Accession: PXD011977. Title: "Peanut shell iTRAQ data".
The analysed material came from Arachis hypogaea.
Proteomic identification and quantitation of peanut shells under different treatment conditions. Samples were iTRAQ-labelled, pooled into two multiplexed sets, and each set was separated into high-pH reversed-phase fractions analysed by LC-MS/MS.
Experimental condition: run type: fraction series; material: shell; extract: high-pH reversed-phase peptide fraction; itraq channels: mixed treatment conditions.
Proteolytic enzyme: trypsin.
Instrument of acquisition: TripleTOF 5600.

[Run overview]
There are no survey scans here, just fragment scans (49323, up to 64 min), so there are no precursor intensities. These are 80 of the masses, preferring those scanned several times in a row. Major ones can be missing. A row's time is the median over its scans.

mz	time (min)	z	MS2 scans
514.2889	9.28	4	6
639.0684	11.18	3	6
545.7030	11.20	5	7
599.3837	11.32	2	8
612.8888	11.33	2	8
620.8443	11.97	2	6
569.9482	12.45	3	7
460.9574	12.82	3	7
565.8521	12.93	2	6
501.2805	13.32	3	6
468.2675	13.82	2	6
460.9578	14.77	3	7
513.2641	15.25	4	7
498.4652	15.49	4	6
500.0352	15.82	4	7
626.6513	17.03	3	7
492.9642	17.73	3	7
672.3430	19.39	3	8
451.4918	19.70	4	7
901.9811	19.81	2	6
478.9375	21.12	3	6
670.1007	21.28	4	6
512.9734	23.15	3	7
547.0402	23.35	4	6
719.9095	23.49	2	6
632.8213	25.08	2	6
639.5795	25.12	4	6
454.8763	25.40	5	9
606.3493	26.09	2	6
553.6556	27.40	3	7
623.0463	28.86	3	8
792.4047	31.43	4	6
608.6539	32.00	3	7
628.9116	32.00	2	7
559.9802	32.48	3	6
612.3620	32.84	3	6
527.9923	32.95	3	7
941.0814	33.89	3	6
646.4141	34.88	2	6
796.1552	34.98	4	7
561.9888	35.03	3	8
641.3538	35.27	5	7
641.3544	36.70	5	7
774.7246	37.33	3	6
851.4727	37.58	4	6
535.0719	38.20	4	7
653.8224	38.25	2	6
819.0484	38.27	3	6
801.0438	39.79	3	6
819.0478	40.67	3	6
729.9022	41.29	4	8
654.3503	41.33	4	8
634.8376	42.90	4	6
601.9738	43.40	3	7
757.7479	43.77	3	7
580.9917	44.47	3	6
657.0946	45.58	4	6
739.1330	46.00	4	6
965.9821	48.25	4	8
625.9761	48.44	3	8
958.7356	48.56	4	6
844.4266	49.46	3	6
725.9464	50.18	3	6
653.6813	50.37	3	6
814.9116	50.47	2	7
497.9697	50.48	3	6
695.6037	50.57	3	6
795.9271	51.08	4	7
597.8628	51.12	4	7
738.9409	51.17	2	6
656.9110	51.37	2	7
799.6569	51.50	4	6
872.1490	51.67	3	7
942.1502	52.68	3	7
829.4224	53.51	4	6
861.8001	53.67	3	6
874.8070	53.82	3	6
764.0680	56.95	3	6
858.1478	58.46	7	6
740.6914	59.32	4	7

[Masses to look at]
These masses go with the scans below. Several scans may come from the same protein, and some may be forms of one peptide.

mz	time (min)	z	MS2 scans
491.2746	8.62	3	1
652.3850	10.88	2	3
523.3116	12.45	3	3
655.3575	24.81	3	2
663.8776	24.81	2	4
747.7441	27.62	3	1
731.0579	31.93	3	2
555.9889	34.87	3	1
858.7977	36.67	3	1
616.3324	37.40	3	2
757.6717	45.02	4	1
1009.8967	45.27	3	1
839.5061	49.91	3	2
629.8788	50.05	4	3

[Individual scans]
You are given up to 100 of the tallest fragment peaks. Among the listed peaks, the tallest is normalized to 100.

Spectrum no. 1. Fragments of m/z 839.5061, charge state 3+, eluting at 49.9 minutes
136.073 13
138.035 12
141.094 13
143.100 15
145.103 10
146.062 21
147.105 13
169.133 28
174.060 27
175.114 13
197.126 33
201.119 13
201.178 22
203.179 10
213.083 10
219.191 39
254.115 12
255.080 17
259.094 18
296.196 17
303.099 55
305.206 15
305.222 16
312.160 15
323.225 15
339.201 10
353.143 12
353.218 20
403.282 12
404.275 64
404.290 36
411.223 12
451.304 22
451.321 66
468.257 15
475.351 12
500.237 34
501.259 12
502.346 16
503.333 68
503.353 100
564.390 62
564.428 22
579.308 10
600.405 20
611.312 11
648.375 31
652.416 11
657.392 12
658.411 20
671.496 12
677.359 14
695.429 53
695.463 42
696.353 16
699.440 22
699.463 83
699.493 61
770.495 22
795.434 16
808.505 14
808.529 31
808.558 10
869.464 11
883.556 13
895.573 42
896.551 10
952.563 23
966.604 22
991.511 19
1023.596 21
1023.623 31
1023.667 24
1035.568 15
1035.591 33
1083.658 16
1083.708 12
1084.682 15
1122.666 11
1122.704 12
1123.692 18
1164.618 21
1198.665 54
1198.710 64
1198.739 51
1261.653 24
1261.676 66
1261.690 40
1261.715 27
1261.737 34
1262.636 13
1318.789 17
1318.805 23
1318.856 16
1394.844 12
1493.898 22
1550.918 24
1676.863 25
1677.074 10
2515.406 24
Best match: (+304.21)-VVPVPSSIDPVVGASIMLK(+304.21)
Certainty: confident
Source protein: Probable quinone oxidoreductase (Ahy_A08g040710, A0A445C042)
Marked peaks:
503.353  b2
699.463  b4
451.321  y1
1198.710  b9
404.275  b1
695.429  y3
895.573  y5
500.237  internal PSSID
1023.623  y7
808.529  y4
1550.918  b13
952.563  b7-H2O
1318.805  y10
1493.898  b12
966.604  y6
600.405  b3
353.218  internal PVVG
296.196  internal VPV
1083.658  b8
883.556  b6
411.223  internal DPVV
1122.704  y8
1394.844  b11
475.351  a2

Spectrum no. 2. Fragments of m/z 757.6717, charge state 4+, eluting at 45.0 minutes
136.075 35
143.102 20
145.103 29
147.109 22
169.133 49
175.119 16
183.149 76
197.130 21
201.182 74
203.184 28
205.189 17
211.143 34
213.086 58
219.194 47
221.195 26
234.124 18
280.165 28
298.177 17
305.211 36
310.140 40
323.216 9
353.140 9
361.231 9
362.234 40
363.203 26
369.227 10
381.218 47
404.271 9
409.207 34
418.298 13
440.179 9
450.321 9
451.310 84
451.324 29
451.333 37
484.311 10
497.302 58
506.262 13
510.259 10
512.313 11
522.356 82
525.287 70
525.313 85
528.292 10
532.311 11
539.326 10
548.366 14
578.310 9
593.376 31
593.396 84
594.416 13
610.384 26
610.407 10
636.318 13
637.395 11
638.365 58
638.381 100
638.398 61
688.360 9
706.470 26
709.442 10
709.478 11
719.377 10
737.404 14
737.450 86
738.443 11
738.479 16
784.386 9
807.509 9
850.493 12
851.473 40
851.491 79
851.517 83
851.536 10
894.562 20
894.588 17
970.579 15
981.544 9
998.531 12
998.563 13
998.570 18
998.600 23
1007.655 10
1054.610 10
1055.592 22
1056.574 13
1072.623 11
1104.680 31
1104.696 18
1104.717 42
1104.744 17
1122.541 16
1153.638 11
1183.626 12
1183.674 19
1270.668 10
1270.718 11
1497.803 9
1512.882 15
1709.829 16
Best match: (+304.21)-GYLVNFGQSSGTPDPVPLSTLAAK(+304.21)
Certainty: confident
Source protein: Probable quinone oxidoreductase (Ahy_A08g040710, A0A445C042)
Marked peaks:
638.381  b3
737.450  b4
593.396  y3
522.356  y2
851.491  b5
525.287  b2
497.302  a2
310.140  internal PDP
362.234  b1
305.211  intact tag
136.075  immonium Y
409.207  internal PDPV
593.376  y9-H2O²⁺
451.324  y1
280.165  internal PLS-H2O
706.470  y4
610.384  a3
1055.592  b7
894.562  y6
1104.696  y8
298.177  internal PLS
1709.829  b14-H2O
1512.882  y12
998.563  b6
506.262  internal PDPVP
1183.626  b8
1270.668  b9
1007.655  y7
807.509  y5
981.544  b6-NH3
404.271  y5²⁺

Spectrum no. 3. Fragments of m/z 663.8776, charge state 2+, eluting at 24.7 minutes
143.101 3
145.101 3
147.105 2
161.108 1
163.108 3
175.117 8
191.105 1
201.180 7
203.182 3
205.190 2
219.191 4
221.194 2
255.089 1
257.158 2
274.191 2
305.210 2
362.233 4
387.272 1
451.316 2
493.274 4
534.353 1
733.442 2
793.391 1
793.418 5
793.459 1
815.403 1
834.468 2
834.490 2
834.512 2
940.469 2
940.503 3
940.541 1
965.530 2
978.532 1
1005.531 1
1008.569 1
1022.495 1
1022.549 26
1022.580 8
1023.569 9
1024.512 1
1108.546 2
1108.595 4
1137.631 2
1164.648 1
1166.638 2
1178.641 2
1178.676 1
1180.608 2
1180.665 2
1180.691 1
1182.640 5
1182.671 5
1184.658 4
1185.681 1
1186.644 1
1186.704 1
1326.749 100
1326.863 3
Best match: (+304.21)-GMTAQFLVR
Certainty: fairly confident
Source protein: Probable quinone oxidoreductase (Ahy_A08g040710, A0A445C042)
Marked peaks:
1326.749  prec
175.117  y1
793.418  b5
362.233  b1
493.274  b2
940.503  b6
965.530  y8
834.490  y7
274.191  y2
733.442  y6
257.158  y2-NH3
387.272  y3

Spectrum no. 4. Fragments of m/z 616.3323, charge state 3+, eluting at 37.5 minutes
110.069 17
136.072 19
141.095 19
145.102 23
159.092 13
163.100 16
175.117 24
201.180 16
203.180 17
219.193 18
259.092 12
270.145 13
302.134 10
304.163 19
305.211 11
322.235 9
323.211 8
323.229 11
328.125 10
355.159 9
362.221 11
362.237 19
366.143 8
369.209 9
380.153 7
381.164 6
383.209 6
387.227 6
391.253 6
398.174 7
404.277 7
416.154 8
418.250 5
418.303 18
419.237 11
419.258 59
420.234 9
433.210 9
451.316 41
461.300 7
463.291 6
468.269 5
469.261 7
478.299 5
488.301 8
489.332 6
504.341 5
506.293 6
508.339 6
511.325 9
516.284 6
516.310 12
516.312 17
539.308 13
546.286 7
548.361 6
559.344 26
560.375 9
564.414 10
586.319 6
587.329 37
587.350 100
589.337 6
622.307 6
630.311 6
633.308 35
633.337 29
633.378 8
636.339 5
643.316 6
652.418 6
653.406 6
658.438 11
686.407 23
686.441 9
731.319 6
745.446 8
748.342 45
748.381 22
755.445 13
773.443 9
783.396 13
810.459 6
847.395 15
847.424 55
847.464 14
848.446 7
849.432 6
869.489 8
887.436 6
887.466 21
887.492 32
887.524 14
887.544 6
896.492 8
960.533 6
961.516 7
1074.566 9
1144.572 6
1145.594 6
Best match: (+304.21)-GGPAVSNIVDSLEER
Certainty: confident
Source protein: ATP-dependent 6-phosphofructokinase (PFK, A0A444ZVL3)
Marked peaks:
587.350  b4
419.258  b2
847.424  y7
748.342  y6
633.308  y5
887.492  b7
175.117  y1
686.407  b5
304.163  y2
362.237  b1
755.445  b6-H2O
516.310  b3
305.211  intact tag
302.134  internal VDS
773.443  b6
433.210  y3
869.489  b7-H2O
546.286  y4
391.253  a2
731.319  y6-NH3
622.307  y11-NH3²⁺

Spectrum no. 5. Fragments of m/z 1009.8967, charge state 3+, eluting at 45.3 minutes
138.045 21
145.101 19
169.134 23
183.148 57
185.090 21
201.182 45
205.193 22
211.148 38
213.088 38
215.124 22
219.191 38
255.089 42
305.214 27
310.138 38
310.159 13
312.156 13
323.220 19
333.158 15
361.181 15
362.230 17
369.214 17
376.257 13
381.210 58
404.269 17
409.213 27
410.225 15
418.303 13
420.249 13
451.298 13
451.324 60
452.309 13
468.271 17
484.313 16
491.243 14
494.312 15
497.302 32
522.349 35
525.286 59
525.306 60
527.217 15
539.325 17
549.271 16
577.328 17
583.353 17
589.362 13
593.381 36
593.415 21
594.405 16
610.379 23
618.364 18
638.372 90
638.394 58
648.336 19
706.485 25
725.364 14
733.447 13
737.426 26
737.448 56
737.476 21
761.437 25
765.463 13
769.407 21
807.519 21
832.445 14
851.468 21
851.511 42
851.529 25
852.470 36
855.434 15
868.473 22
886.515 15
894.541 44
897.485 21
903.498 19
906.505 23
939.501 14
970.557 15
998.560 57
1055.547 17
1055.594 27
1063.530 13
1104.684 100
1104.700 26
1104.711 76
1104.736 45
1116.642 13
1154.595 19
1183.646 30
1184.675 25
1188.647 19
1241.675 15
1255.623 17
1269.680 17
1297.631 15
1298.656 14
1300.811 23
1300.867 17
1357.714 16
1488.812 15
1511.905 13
Same neutral mass as scan 2, at another charge and at about the same time. Recurring here: scan 2's b8, y1, y2, y3, y4, y5, y5²⁺ and y8.
Best match: (+304.21)-GYLVNFGQSSGTPDPVPLSTLAAK(+304.21)
Certainty: confident
Source protein: Probable quinone oxidoreductase (Ahy_A08g040710, A0A445C042)
Marked peaks:
638.372  b3
525.306  b2
451.324  y1
998.560  b6
737.448  b4
894.541  y6
310.138  internal PDP
593.381  y3
522.349  y2
497.302  a2
1183.646  b8
305.214  intact tag
1055.594  b7
1104.700  y8
706.485  y4
1300.811  y10
610.379  a3
807.519  y5
362.230  b1
404.269  y5²⁺
1357.714  b10
312.156  internal DPV

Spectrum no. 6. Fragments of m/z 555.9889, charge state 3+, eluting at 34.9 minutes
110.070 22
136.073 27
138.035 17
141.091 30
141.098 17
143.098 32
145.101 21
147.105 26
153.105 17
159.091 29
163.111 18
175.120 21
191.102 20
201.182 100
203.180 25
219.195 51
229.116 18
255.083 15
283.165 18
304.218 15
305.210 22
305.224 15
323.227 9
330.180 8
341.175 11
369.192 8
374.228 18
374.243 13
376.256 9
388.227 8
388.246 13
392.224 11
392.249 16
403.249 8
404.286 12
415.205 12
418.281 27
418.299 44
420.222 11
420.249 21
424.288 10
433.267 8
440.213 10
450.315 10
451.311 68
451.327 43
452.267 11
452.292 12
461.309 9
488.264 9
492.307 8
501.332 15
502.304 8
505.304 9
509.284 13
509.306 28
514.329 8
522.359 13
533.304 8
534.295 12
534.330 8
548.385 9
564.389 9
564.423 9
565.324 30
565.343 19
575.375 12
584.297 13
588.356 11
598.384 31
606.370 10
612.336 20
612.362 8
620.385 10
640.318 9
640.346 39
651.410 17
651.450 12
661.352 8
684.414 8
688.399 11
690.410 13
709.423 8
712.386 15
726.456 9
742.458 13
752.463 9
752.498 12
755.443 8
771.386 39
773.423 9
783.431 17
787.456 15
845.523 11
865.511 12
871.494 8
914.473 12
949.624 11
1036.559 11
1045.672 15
Best match: (+304.21)-IM(+15.99)FAMTSIK(+304.21)
Certainty: fairly confident
Source protein: 40S ribosomal protein S18 (Ahy_A09g041659, A0A445BDE3)
Marked peaks:
451.311  y1
418.299  b1
565.324  b2
305.210  intact tag
783.431  b4
712.386  b3
501.332  b2-CH4SO
914.473  b5
865.511  y5-H2O
752.463  y4
564.389  y2
684.414  a3
433.267  y5-H2O²⁺

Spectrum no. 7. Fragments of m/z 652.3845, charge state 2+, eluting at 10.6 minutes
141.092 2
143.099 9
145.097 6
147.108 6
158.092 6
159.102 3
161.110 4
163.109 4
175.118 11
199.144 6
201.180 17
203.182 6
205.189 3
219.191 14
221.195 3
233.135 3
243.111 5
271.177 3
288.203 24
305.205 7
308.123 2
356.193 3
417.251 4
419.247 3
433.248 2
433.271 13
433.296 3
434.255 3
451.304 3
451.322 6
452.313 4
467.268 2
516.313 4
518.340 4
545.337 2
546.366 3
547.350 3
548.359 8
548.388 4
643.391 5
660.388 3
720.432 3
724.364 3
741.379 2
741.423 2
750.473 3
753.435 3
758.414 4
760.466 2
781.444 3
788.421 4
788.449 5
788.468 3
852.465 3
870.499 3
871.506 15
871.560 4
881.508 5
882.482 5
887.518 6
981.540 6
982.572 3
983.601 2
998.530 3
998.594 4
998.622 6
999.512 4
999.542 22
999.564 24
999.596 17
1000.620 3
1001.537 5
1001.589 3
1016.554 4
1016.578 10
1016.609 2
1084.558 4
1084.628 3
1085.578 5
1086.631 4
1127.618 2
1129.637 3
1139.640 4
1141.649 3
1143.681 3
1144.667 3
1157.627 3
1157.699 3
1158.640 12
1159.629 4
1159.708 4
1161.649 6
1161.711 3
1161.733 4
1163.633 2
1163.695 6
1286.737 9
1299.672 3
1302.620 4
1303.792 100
Best match: (+304.21)-QLNQVEIR
Certainty: confident
Source protein: Protein SIEVE ELEMENT OCCLUSION B (Ahy_B09g097957, A0A444XQB3)
Marked peaks:
288.203  y2
999.542  b6-NH3
871.506  y7
433.271  b1
175.118  y1
1016.578  b6
158.092  y1-NH3
887.518  b5
788.449  b4
643.391  prec-H2O²⁺
758.414  y6
516.313  y4
417.251  y3
1129.637  b7
356.193  internal LNQ
271.177  y2-NH3
660.388  b3
870.499  b5-NH3
741.379  y6-NH3

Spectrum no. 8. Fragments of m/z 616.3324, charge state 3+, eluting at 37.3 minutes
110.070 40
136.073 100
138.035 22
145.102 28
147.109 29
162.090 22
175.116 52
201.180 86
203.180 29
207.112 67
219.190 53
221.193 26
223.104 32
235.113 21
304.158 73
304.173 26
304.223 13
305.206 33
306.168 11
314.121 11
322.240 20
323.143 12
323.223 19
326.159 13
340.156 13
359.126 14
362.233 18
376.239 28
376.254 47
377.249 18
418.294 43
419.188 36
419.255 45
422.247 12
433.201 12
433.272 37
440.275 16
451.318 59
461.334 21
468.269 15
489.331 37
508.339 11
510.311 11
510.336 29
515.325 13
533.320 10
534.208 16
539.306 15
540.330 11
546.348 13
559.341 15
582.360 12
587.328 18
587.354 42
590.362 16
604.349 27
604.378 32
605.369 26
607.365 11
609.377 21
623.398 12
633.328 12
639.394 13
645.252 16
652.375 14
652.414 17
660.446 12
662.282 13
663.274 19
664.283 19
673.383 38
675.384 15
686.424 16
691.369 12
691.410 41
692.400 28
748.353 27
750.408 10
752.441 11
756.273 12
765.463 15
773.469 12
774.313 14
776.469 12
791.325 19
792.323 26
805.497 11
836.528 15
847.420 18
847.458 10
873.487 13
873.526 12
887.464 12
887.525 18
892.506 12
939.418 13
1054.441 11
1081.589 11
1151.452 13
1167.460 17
Same precursor as scan 4 and at about the same time. The peaks in common include that scan's b2, b4, b5, y1, y2, y3, y6 and y7.
Best match: (+304.21)-GGPAVSNIVDSLEER
Certainty: fairly confident
Source protein: ATP-dependent 6-phosphofructokinase (PFK, A0A444ZVL3)
Marked peaks:
304.158  y2
175.116  y1
419.255  b2
587.354  b4
748.353  y6
847.420  y7
362.233  b1
686.424  b5
433.201  y3
633.328  y5

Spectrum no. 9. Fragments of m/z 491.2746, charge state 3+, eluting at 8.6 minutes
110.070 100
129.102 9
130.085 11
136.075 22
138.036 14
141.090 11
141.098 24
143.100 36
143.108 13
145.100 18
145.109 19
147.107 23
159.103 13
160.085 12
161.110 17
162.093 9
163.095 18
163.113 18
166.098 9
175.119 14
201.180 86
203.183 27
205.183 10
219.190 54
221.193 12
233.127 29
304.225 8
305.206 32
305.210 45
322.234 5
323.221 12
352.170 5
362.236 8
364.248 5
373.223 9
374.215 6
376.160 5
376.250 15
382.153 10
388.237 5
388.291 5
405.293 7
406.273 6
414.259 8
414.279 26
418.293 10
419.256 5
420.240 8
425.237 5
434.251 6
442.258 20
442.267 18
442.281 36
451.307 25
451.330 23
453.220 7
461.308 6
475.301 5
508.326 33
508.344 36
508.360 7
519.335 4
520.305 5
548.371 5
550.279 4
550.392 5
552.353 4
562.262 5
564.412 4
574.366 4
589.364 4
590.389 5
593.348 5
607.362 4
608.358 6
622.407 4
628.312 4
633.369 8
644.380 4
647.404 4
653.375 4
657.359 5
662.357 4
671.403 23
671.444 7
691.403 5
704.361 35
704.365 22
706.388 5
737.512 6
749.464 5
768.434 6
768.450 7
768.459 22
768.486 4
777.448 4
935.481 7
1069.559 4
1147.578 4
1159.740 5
Best match: (+304.21)-HFDPYGK(+304.21)
Certainty: doubtful
Source protein: RRM domain-containing protein (Ahy_A02g005185, A0A445E5Y0), if the peptide is right
Marked peaks:
110.070  immonium H
305.210  intact tag
508.344  y2
414.279  a1
671.403  y3
704.365  b3
768.459  y4
136.075  immonium Y
442.267  b1

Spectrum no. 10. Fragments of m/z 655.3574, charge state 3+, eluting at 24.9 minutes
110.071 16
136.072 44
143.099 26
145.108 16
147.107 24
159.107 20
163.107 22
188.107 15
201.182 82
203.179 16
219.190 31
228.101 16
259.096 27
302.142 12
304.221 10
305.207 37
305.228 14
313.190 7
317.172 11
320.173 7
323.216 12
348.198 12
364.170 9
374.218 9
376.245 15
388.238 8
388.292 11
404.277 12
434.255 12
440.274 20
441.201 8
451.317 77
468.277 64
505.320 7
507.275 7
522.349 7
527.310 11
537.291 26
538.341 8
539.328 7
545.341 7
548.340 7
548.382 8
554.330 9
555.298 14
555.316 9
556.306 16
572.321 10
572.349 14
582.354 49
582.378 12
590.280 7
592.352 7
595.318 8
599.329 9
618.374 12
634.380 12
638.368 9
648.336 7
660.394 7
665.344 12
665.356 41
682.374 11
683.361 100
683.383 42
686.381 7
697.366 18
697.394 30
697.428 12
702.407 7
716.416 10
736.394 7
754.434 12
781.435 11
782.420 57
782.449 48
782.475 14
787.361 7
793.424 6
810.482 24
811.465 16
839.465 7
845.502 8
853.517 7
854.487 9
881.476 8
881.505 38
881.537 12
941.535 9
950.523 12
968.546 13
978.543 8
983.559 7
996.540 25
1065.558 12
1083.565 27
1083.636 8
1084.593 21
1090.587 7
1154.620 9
Best match: (+304.21)-YSQVVSN(+0.98)ALDMK(+304.21)
Certainty: leaning
Source protein: 40S ribosomal protein S18 (Ahy_A09g041659, A0A445BDE3), if the peptide is right
Marked peaks:
683.361  b3
451.317  y1
468.277  b1
582.354  y2
782.449  b4
665.356  b3-H2O
881.505  b5
697.394  y3
1083.565  b7
537.291  b2-H2O
996.540  y6
810.482  y4
440.274  a1
968.546  b6
950.523  b6-H2O
1065.558  b7-H2O
527.310  a2
555.316  b2
1154.620  b8
978.543  y6-H2O
853.517  a5

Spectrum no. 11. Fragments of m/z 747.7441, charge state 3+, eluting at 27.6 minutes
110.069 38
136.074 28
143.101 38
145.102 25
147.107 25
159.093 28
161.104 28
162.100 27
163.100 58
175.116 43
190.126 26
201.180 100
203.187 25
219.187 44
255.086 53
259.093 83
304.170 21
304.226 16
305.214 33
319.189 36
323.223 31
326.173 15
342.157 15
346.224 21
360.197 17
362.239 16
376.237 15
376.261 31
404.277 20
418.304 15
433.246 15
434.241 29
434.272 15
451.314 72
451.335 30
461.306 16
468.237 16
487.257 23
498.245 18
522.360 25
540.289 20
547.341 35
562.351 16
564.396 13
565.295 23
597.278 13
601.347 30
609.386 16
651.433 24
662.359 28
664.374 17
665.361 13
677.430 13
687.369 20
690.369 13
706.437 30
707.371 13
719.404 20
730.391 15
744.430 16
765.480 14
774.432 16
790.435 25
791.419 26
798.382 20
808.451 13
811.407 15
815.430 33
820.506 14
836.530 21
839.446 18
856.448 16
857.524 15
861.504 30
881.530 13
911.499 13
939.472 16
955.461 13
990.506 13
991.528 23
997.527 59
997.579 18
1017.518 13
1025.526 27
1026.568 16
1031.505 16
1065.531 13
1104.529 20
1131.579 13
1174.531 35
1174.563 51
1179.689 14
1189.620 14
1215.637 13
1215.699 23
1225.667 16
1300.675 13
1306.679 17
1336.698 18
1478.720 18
Best match: (+304.21)-EIN(+0.98)QSSVDQVANSLK(+304.21)
Certainty: leaning
Source protein: Protein SIEVE ELEMENT OCCLUSION B (Ahy_B09g097957, A0A444XQB3), if the peptide is right
Marked peaks:
451.314  y1
547.341  b2
305.214  intact tag
662.359  b3
790.435  b4
651.433  y3
836.530  y5
839.446  y13-NH3²⁺
765.480  y4
564.396  y2

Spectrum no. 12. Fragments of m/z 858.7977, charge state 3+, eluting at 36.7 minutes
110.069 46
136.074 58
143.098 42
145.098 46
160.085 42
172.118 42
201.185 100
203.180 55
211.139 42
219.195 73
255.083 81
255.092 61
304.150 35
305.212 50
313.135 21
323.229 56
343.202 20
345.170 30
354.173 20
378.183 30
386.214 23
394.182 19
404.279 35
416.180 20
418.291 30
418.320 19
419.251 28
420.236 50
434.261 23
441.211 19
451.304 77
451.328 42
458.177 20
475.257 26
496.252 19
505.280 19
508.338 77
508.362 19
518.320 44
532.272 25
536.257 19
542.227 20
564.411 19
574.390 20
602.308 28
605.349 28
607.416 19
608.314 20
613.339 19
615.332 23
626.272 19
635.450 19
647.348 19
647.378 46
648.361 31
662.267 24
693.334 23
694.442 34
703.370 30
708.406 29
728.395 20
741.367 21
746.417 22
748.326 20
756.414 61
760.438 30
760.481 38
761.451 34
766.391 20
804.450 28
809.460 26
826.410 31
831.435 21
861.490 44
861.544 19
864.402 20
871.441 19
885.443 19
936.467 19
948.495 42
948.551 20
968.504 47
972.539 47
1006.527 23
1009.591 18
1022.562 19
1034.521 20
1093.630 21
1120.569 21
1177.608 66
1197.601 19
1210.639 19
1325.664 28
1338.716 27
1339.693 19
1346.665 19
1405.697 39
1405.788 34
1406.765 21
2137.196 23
Best match: (+304.21)-VNEITSGNGVEVVYDSVGK(+304.21)
Certainty: confident
Source protein: Probable quinone oxidoreductase (Ahy_A08g040710, A0A445C042)
Marked peaks:
508.338  y2
136.074  immonium Y
305.212  intact tag
972.539  y6
647.378  b3
861.490  b5
518.320  b2
404.279  b1
694.442  y4
760.438  b4
809.460  y5
728.395  y11²⁺
607.416  y3

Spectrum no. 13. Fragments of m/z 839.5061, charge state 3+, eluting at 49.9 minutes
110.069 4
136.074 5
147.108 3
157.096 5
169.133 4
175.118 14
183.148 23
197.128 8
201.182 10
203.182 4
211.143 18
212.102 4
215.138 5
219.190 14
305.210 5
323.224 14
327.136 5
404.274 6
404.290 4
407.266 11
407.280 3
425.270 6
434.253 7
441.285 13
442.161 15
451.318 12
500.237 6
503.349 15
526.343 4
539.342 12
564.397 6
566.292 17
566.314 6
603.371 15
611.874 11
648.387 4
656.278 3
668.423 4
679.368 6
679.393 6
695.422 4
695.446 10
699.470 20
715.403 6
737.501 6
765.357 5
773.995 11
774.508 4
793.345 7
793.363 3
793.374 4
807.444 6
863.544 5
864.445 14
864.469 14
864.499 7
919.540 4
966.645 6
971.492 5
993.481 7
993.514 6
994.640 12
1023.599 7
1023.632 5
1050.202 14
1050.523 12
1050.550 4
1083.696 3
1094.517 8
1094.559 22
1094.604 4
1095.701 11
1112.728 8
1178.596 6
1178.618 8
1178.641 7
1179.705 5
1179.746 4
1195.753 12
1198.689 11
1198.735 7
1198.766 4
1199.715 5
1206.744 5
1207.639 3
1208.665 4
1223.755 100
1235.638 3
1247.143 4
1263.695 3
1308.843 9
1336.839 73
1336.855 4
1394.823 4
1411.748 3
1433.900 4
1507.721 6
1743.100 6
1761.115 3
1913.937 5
Same precursor as scan 1 and at about the same time. Recurring here: scan 1's b1, b2, b4, b9, b11, y1 and y7.
Best match: (+304.21)-VVPVPSSIDPVVGASIMLK(+304.21)
Certainty: fairly confident
Source protein: Probable quinone oxidoreductase (Ahy_A08g040710, A0A445C042)
Marked peaks:
699.470  b4
503.349  b2
451.318  y1
1198.689  b9
695.446  y3
564.397  y2
404.274  b1
305.210  intact tag
1023.632  y7
1394.823  b11

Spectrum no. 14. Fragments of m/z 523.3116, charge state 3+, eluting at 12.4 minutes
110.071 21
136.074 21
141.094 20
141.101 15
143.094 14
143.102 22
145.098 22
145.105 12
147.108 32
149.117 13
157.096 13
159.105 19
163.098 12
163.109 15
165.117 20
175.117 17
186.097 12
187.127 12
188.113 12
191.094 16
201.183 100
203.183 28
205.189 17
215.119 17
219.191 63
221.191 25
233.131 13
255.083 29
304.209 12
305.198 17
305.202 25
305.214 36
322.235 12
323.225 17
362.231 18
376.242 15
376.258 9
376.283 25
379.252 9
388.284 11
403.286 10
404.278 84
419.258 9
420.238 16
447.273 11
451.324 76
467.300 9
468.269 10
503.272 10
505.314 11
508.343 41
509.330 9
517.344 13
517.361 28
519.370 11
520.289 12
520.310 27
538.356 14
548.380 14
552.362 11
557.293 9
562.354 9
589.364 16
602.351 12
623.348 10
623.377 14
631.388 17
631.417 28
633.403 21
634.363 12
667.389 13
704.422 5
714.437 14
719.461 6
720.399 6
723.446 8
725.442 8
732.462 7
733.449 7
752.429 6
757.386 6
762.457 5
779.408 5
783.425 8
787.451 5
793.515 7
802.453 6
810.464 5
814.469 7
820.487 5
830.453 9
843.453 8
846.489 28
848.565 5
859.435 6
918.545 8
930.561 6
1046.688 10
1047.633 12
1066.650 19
Best match: (+304.21)-VLNTNVDGK(+304.21)
Certainty: confident
Source protein: 40S ribosomal protein S18 (Ahy_A09g041659, A0A445BDE3)
Marked peaks:
404.278  b1
451.324  y1
508.343  y2
305.214  intact tag
846.489  b5
517.361  b2
631.417  b3
376.283  a1
714.437  b4-H2O
623.377  y3
732.462  b4
704.422  y4-H2O

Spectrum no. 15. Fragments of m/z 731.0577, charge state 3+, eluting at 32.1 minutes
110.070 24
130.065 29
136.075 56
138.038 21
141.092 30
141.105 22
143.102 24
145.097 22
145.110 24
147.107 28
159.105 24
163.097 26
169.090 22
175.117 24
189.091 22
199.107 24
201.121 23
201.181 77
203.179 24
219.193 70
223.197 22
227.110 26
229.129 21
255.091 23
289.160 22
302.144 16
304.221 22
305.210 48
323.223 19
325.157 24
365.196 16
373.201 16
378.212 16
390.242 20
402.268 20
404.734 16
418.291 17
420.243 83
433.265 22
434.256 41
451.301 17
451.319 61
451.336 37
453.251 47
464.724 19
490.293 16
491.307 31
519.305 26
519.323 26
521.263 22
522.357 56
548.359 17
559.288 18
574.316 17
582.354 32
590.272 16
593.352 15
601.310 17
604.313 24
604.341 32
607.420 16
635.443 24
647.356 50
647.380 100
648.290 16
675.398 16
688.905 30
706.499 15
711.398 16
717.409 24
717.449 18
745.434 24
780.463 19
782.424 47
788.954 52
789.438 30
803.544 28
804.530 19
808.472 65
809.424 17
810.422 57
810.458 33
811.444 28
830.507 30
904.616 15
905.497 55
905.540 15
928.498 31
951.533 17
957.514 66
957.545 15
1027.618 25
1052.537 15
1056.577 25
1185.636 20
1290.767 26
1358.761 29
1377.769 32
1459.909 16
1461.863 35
Best match: (+304.21)-DVQYFVETPPEMK(+304.21)
Certainty: confident
Source protein: ABC transporter domain-containing protein (Ahy_B01g056447, A0A445AZ12)
Marked peaks:
420.243  b1
957.514  b5
451.319  y1
810.422  b4
136.075  immonium Y
905.497  y5
647.356  b3
305.210  intact tag
453.251  y5²⁺
582.354  y2
491.307  a2
519.305  b2
1056.577  b6
559.288  y7-H2O²⁺
404.734  y4²⁺
711.398  y3

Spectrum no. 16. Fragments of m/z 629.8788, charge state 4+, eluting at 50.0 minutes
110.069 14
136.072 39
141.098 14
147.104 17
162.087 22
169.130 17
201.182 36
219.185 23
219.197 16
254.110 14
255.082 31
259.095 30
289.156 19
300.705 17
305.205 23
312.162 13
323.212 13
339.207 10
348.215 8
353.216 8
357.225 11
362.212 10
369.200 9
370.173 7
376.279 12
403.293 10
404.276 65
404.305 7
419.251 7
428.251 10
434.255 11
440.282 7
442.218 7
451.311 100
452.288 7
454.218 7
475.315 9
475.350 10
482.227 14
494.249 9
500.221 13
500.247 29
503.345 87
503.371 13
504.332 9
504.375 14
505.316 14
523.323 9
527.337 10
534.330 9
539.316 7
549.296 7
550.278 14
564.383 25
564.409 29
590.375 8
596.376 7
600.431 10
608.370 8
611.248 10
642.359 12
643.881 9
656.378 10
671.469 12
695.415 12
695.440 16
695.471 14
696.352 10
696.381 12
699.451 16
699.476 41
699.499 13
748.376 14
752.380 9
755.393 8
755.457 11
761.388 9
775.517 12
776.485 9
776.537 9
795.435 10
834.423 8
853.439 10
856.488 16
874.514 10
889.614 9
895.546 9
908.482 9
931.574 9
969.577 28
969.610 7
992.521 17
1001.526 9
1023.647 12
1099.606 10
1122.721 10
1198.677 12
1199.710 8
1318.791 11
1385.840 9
The same neutral mass as scan 1, in a different charge state and at about the same time. Shared peaks include scan 1's b1, b2, b4, y1, y3 and y10.
Best match: (+304.21)-VVPVPSSIDPVVGASIMLK(+304.21)
Certainty: fairly confident
Source protein: Probable quinone oxidoreductase (Ahy_A08g040710, A0A445C042)
Marked peaks:
451.311  y1
503.345  b2
404.276  b1
699.476  b4
564.409  y2
695.440  y3
671.469  a4
376.279  a1
1198.677  b9
1318.791  y10
475.350  a2
895.546  y5
353.216  internal PVVG
348.215  y3²⁺

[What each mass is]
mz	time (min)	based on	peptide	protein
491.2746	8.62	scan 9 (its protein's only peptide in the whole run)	(+304.21)-HFDPYGK(+304.21) (only a guess)	RRM domain-containing protein (A0A445E5Y0), if the peptide is right (rests on one peptide)
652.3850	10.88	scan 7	(+304.21)-QLNQVEIR	Protein SIEVE ELEMENT OCCLUSION B (A0A444XQB3)
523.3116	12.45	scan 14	(+304.21)-VLNTNVDGK(+304.21)	40S ribosomal protein S18 (A0A445BDE3)
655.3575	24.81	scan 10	(+304.21)-YSQVVSN(+0.98)ALDMK(+304.21) (uncertain)	40S ribosomal protein S18 (A0A445BDE3), if the peptide is right
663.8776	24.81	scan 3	(+304.21)-GMTAQFLVR	Probable quinone oxidoreductase (A0A445C042)
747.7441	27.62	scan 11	(+304.21)-EIN(+0.98)QSSVDQVANSLK(+304.21) (uncertain)	Protein SIEVE ELEMENT OCCLUSION B (A0A444XQB3), if the peptide is right
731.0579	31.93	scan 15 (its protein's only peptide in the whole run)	(+304.21)-DVQYFVETPPEMK(+304.21)	ABC transporter domain-containing protein (A0A445AZ12) (rests on one peptide)
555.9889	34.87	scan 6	(+304.21)-IM(+15.99)FAMTSIK(+304.21)	40S ribosomal protein S18 (A0A445BDE3)
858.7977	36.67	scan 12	(+304.21)-VNEITSGNGVEVVYDSVGK(+304.21)	Probable quinone oxidoreductase (A0A445C042)
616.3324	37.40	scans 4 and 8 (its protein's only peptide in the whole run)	(+304.21)-GGPAVSNIVDSLEER	PFK (rests on one peptide)
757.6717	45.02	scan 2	(+304.21)-GYLVNFGQSSGTPDPVPLSTLAAK(+304.21)	Probable quinone oxidoreductase (A0A445C042)
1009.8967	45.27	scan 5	(+304.21)-GYLVNFGQSSGTPDPVPLSTLAAK(+304.21)	Probable quinone oxidoreductase (A0A445C042)
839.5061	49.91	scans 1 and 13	(+304.21)-VVPVPSSIDPVVGASIMLK(+304.21)	Probable quinone oxidoreductase (A0A445C042)
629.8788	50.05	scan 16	(+304.21)-VVPVPSSIDPVVGASIMLK(+304.21)	Probable quinone oxidoreductase (A0A445C042)

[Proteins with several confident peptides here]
- Scans 1, 2, 3, 5, 12, 13 and 16: 4 peptides of Probable quinone oxidoreductase (Ahy_A08g040710, A0A445C042). These scans cover residues 201-228, 296-314 and 328-351 of its 419 residues.
- Scans 6 and 14: 2 peptides of 40S ribosomal protein S18 (Ahy_A09g041659, A0A445BDE3). These scans cover residues 25-33 and 36-44 of its 161 residues. Scan 10 may belong here too.